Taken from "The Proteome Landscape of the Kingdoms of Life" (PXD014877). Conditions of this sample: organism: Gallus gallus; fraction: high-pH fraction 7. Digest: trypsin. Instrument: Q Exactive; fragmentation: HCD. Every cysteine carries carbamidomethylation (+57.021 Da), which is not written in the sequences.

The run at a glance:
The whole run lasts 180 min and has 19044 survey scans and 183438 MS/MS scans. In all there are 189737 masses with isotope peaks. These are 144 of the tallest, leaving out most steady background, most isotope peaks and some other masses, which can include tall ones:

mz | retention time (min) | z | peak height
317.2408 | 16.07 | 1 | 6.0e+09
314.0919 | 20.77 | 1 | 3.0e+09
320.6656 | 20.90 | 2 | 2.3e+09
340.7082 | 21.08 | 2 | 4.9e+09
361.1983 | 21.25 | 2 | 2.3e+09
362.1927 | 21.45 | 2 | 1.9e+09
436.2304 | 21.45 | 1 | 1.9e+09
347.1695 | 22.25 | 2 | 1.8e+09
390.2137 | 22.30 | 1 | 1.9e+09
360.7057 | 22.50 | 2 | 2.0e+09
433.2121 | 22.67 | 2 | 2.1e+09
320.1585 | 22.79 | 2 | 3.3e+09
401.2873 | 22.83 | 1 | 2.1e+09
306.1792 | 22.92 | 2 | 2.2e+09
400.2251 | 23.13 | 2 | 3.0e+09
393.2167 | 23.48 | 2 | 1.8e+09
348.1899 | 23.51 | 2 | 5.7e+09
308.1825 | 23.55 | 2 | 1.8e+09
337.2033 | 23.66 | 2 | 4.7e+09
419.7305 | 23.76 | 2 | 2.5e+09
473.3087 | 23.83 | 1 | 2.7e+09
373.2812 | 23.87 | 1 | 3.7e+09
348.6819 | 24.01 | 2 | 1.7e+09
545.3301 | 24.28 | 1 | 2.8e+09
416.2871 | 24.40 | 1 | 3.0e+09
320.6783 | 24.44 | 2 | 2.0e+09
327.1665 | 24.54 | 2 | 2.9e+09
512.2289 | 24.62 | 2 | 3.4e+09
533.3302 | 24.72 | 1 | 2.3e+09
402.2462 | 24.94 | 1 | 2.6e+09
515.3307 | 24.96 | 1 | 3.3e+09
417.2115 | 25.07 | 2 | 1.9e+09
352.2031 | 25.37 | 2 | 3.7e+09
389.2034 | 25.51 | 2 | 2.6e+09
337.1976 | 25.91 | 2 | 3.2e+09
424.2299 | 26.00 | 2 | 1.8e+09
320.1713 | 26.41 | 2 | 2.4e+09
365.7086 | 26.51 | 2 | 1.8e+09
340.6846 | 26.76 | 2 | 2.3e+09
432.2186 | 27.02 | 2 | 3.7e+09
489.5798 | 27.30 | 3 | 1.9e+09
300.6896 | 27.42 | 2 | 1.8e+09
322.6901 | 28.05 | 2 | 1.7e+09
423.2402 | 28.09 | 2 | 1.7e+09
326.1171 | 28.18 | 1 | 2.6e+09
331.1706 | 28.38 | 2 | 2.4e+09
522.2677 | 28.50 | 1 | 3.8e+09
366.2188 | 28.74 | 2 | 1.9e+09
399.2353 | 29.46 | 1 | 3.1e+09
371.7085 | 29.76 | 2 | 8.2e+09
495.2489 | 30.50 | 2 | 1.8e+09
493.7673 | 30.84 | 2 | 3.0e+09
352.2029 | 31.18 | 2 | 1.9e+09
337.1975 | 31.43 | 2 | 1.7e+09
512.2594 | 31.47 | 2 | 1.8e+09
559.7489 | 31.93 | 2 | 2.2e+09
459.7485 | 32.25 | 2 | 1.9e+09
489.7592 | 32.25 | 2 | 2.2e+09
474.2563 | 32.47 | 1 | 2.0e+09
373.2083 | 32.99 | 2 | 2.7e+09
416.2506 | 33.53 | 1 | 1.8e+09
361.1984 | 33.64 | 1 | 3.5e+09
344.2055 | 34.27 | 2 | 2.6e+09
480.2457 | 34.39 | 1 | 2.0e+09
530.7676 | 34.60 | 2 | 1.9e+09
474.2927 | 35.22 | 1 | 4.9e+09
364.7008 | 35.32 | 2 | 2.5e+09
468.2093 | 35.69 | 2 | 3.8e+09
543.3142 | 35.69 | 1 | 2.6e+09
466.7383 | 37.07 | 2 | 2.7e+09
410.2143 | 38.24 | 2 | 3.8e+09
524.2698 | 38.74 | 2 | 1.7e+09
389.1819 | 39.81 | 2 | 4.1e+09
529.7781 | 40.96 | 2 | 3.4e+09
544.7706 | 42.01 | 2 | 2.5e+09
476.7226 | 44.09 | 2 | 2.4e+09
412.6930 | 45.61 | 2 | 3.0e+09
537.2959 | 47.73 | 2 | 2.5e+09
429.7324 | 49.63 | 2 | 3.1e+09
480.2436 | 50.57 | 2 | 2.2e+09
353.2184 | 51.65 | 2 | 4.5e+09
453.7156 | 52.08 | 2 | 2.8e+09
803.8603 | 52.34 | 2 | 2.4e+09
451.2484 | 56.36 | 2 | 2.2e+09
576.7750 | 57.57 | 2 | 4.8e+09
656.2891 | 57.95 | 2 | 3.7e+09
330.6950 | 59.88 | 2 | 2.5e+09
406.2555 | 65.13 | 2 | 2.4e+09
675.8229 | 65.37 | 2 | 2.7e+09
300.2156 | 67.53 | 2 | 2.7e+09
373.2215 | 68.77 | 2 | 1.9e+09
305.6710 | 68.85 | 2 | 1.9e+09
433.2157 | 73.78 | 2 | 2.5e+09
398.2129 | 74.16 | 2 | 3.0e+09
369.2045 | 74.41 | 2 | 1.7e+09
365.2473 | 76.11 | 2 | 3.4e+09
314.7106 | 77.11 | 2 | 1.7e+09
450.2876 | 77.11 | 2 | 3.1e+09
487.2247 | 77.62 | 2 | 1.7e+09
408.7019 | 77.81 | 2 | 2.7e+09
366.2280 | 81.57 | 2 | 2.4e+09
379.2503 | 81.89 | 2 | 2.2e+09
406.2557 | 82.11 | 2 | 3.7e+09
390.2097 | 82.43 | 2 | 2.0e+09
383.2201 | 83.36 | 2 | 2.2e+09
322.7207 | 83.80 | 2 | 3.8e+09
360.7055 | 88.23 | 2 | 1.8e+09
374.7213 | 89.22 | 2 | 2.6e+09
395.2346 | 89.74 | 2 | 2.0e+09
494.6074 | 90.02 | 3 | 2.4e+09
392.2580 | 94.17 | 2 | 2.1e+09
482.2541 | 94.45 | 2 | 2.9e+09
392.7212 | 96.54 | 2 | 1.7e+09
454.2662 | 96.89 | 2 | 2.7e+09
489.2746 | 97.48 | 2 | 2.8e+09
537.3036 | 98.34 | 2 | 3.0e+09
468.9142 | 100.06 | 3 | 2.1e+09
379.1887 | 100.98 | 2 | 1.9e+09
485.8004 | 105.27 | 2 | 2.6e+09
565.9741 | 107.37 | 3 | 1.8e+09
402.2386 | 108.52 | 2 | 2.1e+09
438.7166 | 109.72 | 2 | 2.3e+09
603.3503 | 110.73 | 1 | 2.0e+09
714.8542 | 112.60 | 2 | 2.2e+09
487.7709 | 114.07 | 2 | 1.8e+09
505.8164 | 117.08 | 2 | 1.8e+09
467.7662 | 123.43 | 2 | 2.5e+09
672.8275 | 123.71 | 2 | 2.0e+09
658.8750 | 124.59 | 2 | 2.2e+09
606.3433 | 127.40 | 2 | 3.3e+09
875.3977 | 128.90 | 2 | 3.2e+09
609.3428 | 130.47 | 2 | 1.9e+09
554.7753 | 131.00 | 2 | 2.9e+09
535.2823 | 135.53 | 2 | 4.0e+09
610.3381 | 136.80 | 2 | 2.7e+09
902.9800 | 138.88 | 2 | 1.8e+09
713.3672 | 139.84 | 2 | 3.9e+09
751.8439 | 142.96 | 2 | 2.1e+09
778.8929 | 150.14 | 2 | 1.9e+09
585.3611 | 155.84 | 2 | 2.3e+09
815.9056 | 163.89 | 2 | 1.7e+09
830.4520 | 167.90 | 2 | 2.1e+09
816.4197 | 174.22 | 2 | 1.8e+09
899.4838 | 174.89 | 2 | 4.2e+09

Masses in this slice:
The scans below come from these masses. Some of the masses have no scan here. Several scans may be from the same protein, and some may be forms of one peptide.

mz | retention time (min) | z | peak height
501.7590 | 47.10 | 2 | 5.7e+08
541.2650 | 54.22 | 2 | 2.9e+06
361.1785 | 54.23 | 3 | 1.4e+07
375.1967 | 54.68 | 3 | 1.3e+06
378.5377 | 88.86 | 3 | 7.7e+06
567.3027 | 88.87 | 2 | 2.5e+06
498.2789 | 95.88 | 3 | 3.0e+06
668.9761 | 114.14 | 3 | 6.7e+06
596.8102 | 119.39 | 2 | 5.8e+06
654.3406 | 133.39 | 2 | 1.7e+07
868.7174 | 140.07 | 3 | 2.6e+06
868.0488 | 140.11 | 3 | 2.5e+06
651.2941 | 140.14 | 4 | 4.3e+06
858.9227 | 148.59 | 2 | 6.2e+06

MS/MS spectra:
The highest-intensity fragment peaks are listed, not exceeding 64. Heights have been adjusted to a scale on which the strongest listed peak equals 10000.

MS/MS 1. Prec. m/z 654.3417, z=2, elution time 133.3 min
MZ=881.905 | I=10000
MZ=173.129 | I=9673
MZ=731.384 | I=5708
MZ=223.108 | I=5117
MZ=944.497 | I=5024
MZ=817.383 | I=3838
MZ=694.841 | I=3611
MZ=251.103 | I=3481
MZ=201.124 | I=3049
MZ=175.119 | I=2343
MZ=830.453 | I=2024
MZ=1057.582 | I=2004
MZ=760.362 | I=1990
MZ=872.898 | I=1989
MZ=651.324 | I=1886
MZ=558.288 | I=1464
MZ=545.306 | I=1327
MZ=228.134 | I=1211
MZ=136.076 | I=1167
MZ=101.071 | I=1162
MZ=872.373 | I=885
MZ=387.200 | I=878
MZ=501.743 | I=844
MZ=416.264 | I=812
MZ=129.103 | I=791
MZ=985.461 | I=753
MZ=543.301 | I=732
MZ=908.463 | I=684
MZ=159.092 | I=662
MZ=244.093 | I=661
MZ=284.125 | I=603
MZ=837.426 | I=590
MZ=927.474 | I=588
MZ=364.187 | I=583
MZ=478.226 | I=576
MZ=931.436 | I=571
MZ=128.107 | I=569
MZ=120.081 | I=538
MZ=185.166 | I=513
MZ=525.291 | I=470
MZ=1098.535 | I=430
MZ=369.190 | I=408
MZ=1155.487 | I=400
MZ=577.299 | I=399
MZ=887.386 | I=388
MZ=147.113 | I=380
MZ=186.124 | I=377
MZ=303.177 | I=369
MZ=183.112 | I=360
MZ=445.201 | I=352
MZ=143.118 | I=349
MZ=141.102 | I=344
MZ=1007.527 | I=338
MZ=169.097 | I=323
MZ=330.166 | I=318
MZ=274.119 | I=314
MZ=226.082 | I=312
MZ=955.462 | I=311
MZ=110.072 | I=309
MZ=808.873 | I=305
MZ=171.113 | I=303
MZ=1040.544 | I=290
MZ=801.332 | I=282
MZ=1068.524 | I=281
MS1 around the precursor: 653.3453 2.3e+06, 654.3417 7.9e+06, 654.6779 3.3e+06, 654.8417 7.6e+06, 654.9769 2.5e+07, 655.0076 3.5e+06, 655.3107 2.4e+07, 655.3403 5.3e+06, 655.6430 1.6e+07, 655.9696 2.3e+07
Matched peaks:
101.071 Imm-Q
136.076 Imm-Y
159.092 Imm-W
175.119 y1
223.108 a2
251.103 b2
303.177 y2
364.187 b3
416.264 y3
478.226 b4
545.306 y4
577.299 b5
731.384 y5
830.453 y6
927.474 y7-NH3
944.497 y7
1040.544 y8-NH3
1057.582 y8
Top candidate: SYINVWELQR (confidence 0.99)
Source protein: WD repeat-containing protein 18 (WDR18, A0A8V1AC74)

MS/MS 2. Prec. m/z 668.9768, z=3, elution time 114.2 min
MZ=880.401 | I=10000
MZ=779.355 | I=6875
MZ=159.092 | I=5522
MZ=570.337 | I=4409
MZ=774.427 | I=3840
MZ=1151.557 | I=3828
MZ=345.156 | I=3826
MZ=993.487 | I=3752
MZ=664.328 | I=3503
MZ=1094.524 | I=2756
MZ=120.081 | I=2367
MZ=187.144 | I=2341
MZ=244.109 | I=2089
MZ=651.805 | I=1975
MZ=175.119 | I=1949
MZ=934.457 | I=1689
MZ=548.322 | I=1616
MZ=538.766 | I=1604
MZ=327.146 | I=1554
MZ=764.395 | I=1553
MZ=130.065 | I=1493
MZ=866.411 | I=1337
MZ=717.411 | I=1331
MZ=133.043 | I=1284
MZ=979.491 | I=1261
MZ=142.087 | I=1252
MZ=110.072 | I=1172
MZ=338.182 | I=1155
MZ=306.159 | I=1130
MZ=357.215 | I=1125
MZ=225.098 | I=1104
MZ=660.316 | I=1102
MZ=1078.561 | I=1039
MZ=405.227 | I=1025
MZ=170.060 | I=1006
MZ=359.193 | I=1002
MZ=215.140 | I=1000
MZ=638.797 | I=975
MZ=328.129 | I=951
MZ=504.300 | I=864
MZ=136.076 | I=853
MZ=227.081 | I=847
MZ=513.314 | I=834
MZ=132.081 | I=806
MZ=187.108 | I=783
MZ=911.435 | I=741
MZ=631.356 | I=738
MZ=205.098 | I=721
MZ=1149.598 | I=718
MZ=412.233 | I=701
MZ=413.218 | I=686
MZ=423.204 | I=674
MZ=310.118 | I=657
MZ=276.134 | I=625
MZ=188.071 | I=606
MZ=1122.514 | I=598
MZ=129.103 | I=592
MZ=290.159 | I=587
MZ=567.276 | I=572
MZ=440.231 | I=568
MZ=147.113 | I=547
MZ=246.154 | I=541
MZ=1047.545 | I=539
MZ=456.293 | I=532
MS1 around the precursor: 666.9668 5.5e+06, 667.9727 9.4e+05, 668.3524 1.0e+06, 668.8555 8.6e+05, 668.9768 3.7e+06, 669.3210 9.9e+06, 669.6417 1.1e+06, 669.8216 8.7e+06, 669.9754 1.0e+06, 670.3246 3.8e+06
Matched peaks:
110.072 Imm-H
120.081 Imm-F
133.043 Imm-C(cam)
175.119 y1
225.098 b2
246.154 y2
338.182 b3
456.293 y4
513.314 y5
548.322 b5
570.337 y6
631.356 b6-H2O
717.411 y7
764.395 b7
774.427 y8
911.435 b8
934.457 y9
Top candidate: HSLPITDM[+15.9949]CCGFGGPLAR (confidence 0.99)
Source protein: WD repeat-containing protein 18 (WDR18, A0A8V1AC74)

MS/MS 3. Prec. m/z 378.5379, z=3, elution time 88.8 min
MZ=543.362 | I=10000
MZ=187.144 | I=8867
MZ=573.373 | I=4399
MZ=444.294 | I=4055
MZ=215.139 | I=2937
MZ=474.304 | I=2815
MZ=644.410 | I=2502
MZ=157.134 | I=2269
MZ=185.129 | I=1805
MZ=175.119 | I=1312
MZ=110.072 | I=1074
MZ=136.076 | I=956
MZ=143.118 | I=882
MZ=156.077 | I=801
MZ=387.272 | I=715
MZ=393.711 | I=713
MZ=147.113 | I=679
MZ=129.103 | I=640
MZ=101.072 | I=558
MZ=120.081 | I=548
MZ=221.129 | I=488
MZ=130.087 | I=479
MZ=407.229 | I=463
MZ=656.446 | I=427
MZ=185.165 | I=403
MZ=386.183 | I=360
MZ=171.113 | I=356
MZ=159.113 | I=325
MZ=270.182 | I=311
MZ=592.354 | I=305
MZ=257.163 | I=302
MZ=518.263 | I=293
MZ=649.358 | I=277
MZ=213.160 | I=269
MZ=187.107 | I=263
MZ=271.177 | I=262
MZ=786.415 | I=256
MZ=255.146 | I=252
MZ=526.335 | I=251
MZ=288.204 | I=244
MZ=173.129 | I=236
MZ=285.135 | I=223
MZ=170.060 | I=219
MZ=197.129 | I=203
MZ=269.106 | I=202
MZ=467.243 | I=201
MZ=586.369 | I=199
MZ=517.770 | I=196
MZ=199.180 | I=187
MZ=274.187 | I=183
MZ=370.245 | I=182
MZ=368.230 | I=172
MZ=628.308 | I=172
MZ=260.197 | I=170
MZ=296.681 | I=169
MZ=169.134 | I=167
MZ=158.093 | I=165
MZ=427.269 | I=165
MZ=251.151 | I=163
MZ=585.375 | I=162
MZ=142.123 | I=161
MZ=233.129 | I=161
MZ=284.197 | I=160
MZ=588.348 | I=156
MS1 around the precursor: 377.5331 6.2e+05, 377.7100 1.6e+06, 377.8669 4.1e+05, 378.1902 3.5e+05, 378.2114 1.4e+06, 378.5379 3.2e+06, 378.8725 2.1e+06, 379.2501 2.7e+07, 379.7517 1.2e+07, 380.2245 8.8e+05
Matched peaks:
110.072 Imm-H
120.081 Imm-F
129.103 y1-H2O
130.087 y1-NH3
136.076 Imm-Y
147.113 y1
173.129 a2
393.711 y6^2
407.229 y3
467.243 y7^2
517.770 y8^2
518.263 y4-H2O
649.358 y5
786.415 y6
Top candidate: VTFHIEPYK (confidence 0.90)
Source protein: Glycoprotein endo-alpha-1,2-mannosidase (MANEA, A0A8V0XIQ8)

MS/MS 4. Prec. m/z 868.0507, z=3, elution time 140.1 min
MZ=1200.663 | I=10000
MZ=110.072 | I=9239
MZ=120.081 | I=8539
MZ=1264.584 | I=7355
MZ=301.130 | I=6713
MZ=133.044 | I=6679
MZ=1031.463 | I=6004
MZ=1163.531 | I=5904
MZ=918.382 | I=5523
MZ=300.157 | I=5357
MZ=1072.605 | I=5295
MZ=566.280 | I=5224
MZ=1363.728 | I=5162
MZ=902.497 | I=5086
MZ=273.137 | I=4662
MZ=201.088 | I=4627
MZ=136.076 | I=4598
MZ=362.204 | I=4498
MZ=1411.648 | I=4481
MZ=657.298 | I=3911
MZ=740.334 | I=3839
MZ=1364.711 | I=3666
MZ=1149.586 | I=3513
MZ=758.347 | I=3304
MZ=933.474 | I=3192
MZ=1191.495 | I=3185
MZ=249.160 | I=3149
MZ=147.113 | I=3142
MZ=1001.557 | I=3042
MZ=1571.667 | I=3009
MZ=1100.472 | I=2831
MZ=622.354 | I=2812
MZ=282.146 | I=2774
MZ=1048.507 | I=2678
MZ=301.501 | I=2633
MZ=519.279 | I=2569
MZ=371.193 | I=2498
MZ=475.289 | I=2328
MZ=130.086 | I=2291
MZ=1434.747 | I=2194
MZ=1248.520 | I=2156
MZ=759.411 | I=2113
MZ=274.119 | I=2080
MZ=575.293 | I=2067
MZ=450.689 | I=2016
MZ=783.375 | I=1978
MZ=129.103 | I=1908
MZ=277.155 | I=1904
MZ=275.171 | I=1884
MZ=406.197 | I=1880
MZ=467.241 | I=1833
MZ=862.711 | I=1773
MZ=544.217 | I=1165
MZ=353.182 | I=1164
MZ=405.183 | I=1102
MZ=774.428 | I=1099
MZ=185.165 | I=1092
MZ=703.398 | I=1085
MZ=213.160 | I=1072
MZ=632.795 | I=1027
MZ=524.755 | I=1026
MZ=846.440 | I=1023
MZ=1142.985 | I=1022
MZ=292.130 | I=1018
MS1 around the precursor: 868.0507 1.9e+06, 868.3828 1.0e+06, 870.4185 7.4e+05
Matched peaks:
110.072 Imm-H
120.081 Imm-F
129.103 y1-H2O
130.086 y1-NH3
133.044 Imm-C(cam)
136.076 Imm-Y
147.113 y1
273.137 a2
274.119 int CL
275.171 y3
292.130 int YQ
301.130 b2
362.204 y4
450.689 b7-H2O^2
467.241 y9^2
475.289 y5
524.755 y10^2
544.217 b4
622.354 y6
632.795 y12^2
657.298 b5
740.334 b6-H2O
758.347 b6
759.411 y7
846.440 y8
918.382 b7
933.474 y9
1031.463 b8
1048.507 y10
1142.985 y20-NH3^2
1163.531 y11
1191.495 b9
1264.584 y12
1411.648 y13
1571.667 y14
Top candidate: HYQDLTCLCFTDDSSHFLSGAK (confidence 0.99)
Source protein: WD repeat-containing protein 18 (WDR18, A0A8V1AC74)

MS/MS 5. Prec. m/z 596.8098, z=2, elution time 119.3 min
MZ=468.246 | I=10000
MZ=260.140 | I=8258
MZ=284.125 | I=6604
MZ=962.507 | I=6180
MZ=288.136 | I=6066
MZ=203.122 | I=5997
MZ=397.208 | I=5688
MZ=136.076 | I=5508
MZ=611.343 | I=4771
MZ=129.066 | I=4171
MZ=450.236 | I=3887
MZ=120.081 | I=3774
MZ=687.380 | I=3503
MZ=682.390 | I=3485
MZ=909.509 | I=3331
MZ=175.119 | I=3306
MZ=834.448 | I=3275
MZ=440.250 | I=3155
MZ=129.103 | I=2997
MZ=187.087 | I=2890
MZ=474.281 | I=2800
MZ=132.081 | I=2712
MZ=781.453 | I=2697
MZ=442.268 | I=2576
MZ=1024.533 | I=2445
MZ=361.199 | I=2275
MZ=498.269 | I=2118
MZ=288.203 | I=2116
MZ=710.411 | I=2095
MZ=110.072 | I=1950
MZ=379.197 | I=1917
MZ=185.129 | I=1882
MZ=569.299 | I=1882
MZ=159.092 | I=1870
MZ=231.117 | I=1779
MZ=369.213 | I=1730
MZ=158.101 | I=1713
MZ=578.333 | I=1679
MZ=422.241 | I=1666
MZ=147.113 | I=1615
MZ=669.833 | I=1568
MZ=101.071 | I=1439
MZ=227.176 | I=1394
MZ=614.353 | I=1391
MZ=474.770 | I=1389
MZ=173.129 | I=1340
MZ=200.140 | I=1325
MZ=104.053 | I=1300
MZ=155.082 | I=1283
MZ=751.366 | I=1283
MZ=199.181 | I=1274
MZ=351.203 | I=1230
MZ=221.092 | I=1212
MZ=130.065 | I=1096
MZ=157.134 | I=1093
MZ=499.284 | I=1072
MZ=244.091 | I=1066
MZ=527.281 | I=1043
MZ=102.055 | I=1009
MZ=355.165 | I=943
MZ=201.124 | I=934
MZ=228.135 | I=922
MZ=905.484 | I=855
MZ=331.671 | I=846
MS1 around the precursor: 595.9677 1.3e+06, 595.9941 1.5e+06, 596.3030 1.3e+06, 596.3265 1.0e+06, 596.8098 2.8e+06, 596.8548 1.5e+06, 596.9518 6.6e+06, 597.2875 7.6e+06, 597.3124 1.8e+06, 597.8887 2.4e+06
Matched peaks:
102.055 Imm-E
104.053 Imm-M
120.081 Imm-F
175.119 y1
203.122 a2
228.135 int VGA
231.117 b2
260.140 a3
288.136 b3
687.380 y7
834.448 y8
905.484 y9
962.507 y10
Top candidate: MVGAFGGVELGR (confidence 0.90)
Source protein: Ras GTPase-activating protein 1 (LOC100859467, A0A8V0Y4Z8)

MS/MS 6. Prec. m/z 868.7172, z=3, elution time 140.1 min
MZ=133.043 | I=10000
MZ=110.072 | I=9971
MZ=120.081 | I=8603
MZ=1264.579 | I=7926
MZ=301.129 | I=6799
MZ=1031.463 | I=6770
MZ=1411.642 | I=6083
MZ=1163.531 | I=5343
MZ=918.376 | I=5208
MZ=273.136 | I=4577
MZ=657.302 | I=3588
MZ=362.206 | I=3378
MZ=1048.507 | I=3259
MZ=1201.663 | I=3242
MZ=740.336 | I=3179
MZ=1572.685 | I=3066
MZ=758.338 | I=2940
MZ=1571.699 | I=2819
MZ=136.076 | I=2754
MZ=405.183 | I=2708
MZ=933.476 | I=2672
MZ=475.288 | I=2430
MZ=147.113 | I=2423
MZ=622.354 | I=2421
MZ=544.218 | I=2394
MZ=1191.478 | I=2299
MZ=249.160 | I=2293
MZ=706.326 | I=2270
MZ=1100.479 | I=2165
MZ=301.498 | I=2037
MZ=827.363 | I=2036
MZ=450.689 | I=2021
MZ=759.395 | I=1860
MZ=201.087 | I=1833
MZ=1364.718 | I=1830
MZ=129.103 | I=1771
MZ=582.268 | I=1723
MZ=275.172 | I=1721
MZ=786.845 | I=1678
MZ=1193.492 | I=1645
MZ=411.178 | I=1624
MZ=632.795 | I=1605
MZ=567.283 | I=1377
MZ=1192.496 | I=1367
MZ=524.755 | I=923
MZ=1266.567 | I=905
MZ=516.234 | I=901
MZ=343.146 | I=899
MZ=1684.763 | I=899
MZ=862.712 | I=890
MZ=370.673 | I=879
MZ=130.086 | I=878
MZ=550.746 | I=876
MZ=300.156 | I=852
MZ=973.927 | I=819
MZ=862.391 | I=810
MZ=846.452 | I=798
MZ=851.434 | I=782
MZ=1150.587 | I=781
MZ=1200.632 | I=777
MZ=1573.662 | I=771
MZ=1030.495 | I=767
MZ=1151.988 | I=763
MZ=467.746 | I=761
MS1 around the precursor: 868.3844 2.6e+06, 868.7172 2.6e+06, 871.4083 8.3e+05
Matched peaks:
110.072 Imm-H
120.081 Imm-F
129.103 y1-H2O
130.086 y1-NH3
133.043 Imm-C(cam)
136.076 Imm-Y
147.113 y1
273.136 a2
275.172 y3
301.129 b2
362.206 y4
370.673 b6-H2O^2
411.178 b3-H2O
450.689 b7-H2O^2
475.288 y5
516.234 b8^2
524.755 y10^2
544.218 b4
582.268 y11^2
622.354 y6
632.795 y12^2
657.302 b5
706.326 y13^2
740.336 b6-H2O
758.338 b6
846.452 y8
918.376 b7
933.476 y9
1030.495 y10-H2O
1031.463 b8
1048.507 y10
1163.531 y11
1191.478 b9
1264.579 y12
1411.642 y13
1571.699 y14
1684.763 y15
Top candidate: HYQDLTCLCFTDDSSHFLSGAK selected as M+2 (confidence 0.99)
Source protein: WD repeat-containing protein 18 (WDR18, A0A8V1AC74)

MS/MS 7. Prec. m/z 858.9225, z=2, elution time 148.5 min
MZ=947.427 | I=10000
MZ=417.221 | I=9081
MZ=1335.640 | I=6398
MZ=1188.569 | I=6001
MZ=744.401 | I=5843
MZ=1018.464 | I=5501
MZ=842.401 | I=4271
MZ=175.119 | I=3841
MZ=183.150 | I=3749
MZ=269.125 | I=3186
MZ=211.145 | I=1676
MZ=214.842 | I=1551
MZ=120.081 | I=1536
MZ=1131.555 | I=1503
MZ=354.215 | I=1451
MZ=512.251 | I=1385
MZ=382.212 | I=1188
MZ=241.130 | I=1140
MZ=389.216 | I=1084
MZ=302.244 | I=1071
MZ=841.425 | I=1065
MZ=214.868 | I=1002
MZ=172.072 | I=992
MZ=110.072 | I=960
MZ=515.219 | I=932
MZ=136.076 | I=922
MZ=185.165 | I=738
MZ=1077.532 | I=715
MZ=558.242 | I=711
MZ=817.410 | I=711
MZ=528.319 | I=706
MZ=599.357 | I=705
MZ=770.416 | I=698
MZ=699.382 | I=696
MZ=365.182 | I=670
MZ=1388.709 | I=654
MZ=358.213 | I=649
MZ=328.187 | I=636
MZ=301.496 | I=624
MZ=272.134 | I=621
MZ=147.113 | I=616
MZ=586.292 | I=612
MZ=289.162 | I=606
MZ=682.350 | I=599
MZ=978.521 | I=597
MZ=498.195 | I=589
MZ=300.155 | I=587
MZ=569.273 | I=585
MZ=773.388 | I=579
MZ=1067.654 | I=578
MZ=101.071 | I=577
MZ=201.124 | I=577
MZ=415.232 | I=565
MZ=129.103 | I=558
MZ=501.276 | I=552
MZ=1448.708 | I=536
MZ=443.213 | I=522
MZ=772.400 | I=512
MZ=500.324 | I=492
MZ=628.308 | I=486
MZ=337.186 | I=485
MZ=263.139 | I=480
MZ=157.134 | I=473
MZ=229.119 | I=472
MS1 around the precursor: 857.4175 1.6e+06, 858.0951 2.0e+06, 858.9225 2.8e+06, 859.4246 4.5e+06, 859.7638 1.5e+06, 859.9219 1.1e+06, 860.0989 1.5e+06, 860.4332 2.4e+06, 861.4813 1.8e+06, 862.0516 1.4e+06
Matched peaks:
101.071 Imm-Q
120.081 Imm-F
172.072 b2
175.119 y1
183.150 int PI-CO
211.145 int PI
241.130 a3
269.125 b3
272.134 y2-H2O
354.215 a4
358.213 int PIF
365.182 b4-NH3
382.212 b4
389.216 y3
415.232 int PIFG
512.251 b5-NH3
528.319 int PIFGL
569.273 b6-NH3
599.357 int PIFGLA
682.350 b7-NH3
699.382 b7
770.416 b8
773.388 y14^2
947.427 y8
1018.464 y9
1131.555 y10
1188.569 y11
1335.640 y12
1448.708 y13
Top candidate: GNPIFGLAPMQSDVDR (confidence 0.98)
Source protein: Alkaline phosphatase, tissue-nonspecific isozyme (ALPL, Q92058)

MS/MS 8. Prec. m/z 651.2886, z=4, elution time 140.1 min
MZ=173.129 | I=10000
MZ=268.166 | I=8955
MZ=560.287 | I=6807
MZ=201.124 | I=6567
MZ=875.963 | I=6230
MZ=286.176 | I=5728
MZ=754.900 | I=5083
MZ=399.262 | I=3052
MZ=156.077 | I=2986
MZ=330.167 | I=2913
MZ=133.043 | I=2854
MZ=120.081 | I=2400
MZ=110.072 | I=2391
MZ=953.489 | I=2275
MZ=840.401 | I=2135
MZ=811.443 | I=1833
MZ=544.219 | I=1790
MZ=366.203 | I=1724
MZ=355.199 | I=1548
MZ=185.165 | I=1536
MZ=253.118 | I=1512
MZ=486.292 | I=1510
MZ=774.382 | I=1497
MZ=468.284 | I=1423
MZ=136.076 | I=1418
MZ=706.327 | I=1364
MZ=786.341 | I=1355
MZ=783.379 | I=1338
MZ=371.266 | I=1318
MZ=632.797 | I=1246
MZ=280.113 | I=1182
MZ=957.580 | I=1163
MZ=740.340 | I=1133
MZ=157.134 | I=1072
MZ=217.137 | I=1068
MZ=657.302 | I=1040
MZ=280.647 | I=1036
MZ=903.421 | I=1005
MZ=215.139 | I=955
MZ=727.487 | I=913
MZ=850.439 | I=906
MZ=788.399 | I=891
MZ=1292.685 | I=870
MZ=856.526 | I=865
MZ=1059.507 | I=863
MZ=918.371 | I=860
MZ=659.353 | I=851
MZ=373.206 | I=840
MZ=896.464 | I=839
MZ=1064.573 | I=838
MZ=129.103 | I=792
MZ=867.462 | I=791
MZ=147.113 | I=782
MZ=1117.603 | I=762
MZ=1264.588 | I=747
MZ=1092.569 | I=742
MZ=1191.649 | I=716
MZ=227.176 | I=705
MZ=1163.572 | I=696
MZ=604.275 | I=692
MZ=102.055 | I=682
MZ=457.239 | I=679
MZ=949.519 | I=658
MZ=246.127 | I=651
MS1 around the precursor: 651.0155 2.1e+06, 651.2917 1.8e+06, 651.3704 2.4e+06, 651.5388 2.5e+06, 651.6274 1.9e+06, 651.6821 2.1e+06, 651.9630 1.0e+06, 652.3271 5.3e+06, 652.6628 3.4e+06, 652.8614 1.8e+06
The same neutral mass as scan 4, at another charge and at about the same time. Recurring here: that scan's b4, b5, b7, y1, y12 and y12^2.
Matched peaks:
110.072 Imm-H
120.081 Imm-F
129.103 y1-H2O
133.043 Imm-C(cam)
136.076 Imm-Y
147.113 y1
201.124 y2-NH3
544.219 b4
632.797 y12^2
657.302 b5
706.327 y13^2
740.340 b6-H2O
786.341 y14^2
918.371 b7
1264.588 y12
Top candidate: HYQDLTCLCFTDDSSHFLSGAK (confidence 0.90)
Source protein: WD repeat-containing protein 18 (WDR18, A0A8V1AC74)

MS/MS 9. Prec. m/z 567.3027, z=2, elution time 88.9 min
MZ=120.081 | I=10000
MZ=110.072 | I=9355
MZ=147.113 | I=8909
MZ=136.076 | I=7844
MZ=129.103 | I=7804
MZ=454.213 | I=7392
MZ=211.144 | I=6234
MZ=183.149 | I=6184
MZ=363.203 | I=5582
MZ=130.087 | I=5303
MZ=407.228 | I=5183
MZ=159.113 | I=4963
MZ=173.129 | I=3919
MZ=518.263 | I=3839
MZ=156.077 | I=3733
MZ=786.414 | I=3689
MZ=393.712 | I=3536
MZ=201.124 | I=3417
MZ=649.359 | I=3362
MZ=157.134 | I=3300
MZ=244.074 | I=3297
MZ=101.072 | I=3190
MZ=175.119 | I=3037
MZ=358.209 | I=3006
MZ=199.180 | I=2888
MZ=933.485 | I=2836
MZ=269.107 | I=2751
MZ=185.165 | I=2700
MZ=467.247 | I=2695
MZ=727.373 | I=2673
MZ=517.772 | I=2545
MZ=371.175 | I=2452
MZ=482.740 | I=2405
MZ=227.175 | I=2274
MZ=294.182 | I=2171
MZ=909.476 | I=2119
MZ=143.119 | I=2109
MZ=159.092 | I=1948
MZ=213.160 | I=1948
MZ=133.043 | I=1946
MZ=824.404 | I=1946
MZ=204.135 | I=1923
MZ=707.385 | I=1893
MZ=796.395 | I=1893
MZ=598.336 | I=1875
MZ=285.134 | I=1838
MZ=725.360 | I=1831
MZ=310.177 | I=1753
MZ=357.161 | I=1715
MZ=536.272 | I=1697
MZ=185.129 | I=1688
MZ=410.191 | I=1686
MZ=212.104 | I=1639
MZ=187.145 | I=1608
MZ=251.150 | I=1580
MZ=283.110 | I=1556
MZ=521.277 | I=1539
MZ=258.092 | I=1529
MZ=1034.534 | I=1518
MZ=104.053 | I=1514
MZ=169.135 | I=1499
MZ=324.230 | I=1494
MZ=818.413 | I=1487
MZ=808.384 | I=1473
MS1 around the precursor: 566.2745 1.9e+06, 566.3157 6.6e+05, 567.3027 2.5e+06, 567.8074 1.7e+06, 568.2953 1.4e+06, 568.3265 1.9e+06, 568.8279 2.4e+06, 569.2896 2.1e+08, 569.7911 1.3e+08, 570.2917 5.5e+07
Same neutral mass as scan 3, in a different charge state and at about the same time. Shared peaks include that scan's y1, y3, y5, y6, y6^2, y7^2 and y8^2.
Matched peaks:
110.072 Imm-H
120.081 Imm-F
129.103 y1-H2O
130.087 y1-NH3
136.076 Imm-Y
147.113 y1
173.129 a2
201.124 b2
251.150 int HI
285.134 int FH
310.177 y2
393.712 y6^2
407.228 y3
467.247 y7^2
517.772 y8^2
518.263 y4-H2O
536.272 y4
598.336 b5
649.359 y5
727.373 b6
786.414 y6
933.485 y7
1034.534 y8
Top candidate: VTFHIEPYK (confidence 0.99)
Source protein: Glycoprotein endo-alpha-1,2-mannosidase (MANEA, A0A8V0XIQ8)

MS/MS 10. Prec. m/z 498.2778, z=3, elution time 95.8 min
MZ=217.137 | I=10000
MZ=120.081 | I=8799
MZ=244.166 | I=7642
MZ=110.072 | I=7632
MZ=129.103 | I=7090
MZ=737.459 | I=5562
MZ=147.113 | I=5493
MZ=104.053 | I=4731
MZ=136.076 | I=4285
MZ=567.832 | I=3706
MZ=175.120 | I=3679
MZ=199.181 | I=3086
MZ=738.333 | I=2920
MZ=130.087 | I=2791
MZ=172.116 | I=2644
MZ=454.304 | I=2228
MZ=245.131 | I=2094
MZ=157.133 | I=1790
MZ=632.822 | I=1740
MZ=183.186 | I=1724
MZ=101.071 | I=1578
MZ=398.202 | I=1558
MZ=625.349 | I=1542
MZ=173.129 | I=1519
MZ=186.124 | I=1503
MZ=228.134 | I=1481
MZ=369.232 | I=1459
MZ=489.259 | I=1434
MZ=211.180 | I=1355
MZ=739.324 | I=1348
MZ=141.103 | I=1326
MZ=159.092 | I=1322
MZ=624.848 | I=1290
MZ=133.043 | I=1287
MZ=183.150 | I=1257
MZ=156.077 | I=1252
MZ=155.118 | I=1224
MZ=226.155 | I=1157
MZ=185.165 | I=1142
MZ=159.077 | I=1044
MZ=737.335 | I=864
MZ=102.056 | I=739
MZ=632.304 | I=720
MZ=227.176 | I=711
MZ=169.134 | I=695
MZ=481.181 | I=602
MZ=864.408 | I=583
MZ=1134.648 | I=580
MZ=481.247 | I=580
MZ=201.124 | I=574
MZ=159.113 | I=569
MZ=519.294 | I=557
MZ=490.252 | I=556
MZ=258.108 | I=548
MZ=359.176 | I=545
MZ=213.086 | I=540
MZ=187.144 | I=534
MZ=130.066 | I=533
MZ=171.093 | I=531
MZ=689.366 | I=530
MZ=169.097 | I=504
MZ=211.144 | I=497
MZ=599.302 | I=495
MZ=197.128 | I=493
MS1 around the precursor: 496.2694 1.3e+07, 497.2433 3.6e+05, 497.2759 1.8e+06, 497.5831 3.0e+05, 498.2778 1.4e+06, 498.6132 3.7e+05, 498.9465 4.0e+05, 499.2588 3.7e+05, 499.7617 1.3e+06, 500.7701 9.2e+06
Matched peaks:
104.053 Imm-M
129.103 y1-H2O
130.087 y1-NH3
147.113 y1
217.137 a2
226.155 y2-H2O
244.166 y2
245.131 b2
359.176 b3
369.232 y7^2
398.202 int PDGK
454.304 y4
567.832 y11^2
624.848 y12^2
625.349 y12^2 iso1
737.459 y7
1134.648 y11
Top candidate: MLNPDGKPSVPLPK (confidence 0.99)
Source protein: WD repeat-containing protein 18 (WDR18, A0A8V1AC74)

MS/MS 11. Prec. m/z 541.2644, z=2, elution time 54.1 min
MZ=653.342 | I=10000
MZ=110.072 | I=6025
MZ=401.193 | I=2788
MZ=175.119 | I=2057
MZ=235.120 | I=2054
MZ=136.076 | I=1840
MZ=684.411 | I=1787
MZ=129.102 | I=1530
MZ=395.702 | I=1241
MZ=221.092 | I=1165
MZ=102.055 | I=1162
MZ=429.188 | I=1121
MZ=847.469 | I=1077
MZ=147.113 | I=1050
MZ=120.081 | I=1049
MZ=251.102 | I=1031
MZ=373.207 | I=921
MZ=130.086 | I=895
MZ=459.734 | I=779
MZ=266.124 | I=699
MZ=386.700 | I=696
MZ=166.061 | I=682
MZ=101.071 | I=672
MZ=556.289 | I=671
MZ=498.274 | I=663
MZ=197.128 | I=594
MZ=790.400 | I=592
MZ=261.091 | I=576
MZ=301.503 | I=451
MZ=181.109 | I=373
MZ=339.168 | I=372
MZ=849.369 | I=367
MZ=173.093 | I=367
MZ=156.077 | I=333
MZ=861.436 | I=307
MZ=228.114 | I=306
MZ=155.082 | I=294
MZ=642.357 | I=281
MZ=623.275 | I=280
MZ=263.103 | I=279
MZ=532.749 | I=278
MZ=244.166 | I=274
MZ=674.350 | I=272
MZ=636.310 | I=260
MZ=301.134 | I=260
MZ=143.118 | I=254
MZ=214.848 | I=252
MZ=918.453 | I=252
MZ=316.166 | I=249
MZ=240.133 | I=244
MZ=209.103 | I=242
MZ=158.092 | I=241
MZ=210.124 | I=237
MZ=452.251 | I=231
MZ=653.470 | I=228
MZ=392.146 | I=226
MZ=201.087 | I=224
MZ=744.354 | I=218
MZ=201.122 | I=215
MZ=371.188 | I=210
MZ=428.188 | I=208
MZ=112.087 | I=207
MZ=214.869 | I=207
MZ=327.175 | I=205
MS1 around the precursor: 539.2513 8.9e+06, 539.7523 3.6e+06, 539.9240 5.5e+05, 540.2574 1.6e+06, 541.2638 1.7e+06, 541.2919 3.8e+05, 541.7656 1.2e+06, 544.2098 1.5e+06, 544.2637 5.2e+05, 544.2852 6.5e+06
Matched peaks:
110.072 Imm-H
112.087 Imm-R-NH3
120.081 Imm-F
136.076 Imm-Y
158.092 y1-NH3
175.119 y1
181.109 int AH-CO
209.103 int AH
221.092 b2
235.120 int HP
266.124 int GAH
316.166 int PAF
327.175 y5^2
395.702 y6^2
401.193 a4
429.188 b4
459.734 y8^2
532.749 precursor-NH3^2
556.289 y4
636.310 y5-NH3
653.342 y5
744.354 b7
790.400 y6
861.436 y7
918.453 y8
Top candidate: YGAHPAFYR (confidence 0.99)
Source protein: Glycoprotein endo-alpha-1,2-mannosidase (MANEA, A0A8V0XIQ8)

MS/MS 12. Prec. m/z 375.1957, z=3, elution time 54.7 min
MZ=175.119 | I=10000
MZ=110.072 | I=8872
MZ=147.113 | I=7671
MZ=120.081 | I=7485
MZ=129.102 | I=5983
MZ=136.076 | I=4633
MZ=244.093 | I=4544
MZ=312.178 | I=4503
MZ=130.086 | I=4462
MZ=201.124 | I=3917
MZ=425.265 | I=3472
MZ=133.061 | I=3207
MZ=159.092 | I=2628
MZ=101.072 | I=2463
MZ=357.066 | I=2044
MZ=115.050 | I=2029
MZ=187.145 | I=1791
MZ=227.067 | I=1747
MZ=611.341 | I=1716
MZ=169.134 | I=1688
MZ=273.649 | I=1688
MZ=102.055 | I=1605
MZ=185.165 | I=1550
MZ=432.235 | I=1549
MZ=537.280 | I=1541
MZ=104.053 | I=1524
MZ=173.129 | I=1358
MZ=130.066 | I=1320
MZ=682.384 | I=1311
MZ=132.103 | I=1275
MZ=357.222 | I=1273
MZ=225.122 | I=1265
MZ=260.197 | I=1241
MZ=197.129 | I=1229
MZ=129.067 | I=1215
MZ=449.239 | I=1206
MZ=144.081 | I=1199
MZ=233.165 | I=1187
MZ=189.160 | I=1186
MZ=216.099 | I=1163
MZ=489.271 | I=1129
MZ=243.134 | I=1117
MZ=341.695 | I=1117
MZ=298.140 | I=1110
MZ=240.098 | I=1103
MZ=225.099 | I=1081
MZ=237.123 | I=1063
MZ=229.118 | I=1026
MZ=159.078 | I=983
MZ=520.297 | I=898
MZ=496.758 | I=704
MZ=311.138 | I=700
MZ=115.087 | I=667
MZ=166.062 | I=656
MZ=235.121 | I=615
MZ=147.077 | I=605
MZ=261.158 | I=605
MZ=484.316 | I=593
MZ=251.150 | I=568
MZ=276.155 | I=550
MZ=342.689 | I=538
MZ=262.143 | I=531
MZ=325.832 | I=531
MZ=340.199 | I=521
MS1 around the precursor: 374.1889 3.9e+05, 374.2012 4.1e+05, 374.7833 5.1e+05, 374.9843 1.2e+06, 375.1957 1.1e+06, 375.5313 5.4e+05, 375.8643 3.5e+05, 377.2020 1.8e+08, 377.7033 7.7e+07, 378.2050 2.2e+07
Matched peaks:
101.072 Imm-Q
110.072 Imm-H
115.050 b2
159.092 Imm-W
175.119 y1
225.099 b3-H2O
312.178 y2
341.695 y5^2
425.265 y3
496.758 y8-NH3^2
611.341 y4
682.384 y5
Top candidate: GGQQAAWLHR (confidence 0.90)
Source protein: Polyprenal reductase (SRD5A3, A0A8V0YS28)

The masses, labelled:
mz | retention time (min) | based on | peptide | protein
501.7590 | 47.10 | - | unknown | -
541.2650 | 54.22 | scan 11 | YGAHPAFYR | MANEA
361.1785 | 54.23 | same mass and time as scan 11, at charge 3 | YGAHPAFYR | MANEA
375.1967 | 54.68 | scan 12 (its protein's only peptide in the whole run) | GGQQAAWLHR | SRD5A3 (rests on one peptide)
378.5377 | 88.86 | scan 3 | VTFHIEPYK | MANEA
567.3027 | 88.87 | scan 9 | VTFHIEPYK | MANEA
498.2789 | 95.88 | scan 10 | MLNPDGKPSVPLPK | WDR18
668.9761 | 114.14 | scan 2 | HSLPITDM[+15.9949]CCGFGGPLAR | WDR18
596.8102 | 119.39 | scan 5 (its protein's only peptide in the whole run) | MVGAFGGVELGR | Ras GTPase-activating protein 1 (A0A8V0Y4Z8) (rests on one peptide)
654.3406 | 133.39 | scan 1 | SYINVWELQR | WDR18
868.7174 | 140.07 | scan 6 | HYQDLTCLCFTDDSSHFLSGAK selected as M+2 | WDR18
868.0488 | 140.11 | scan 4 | HYQDLTCLCFTDDSSHFLSGAK | WDR18
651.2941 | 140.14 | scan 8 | HYQDLTCLCFTDDSSHFLSGAK | WDR18
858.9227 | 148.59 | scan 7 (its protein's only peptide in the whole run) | GNPIFGLAPMQSDVDR | ALPL (rests on one peptide)

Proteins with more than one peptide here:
- Scans 1, 2, 4, 6, 8 and 10: 4 peptides of WD repeat-containing protein 18 (WDR18, A0A8V1AC74). These scans cover residues 60-69, 120-141, 171-188 and 325-338 of its 438 residues.
- Scans 3, 9 and 11: 2 peptides of Glycoprotein endo-alpha-1,2-mannosidase (MANEA, A0A8V0XIQ8). These scans cover residues 218-226 and 244-252 of its 454 residues.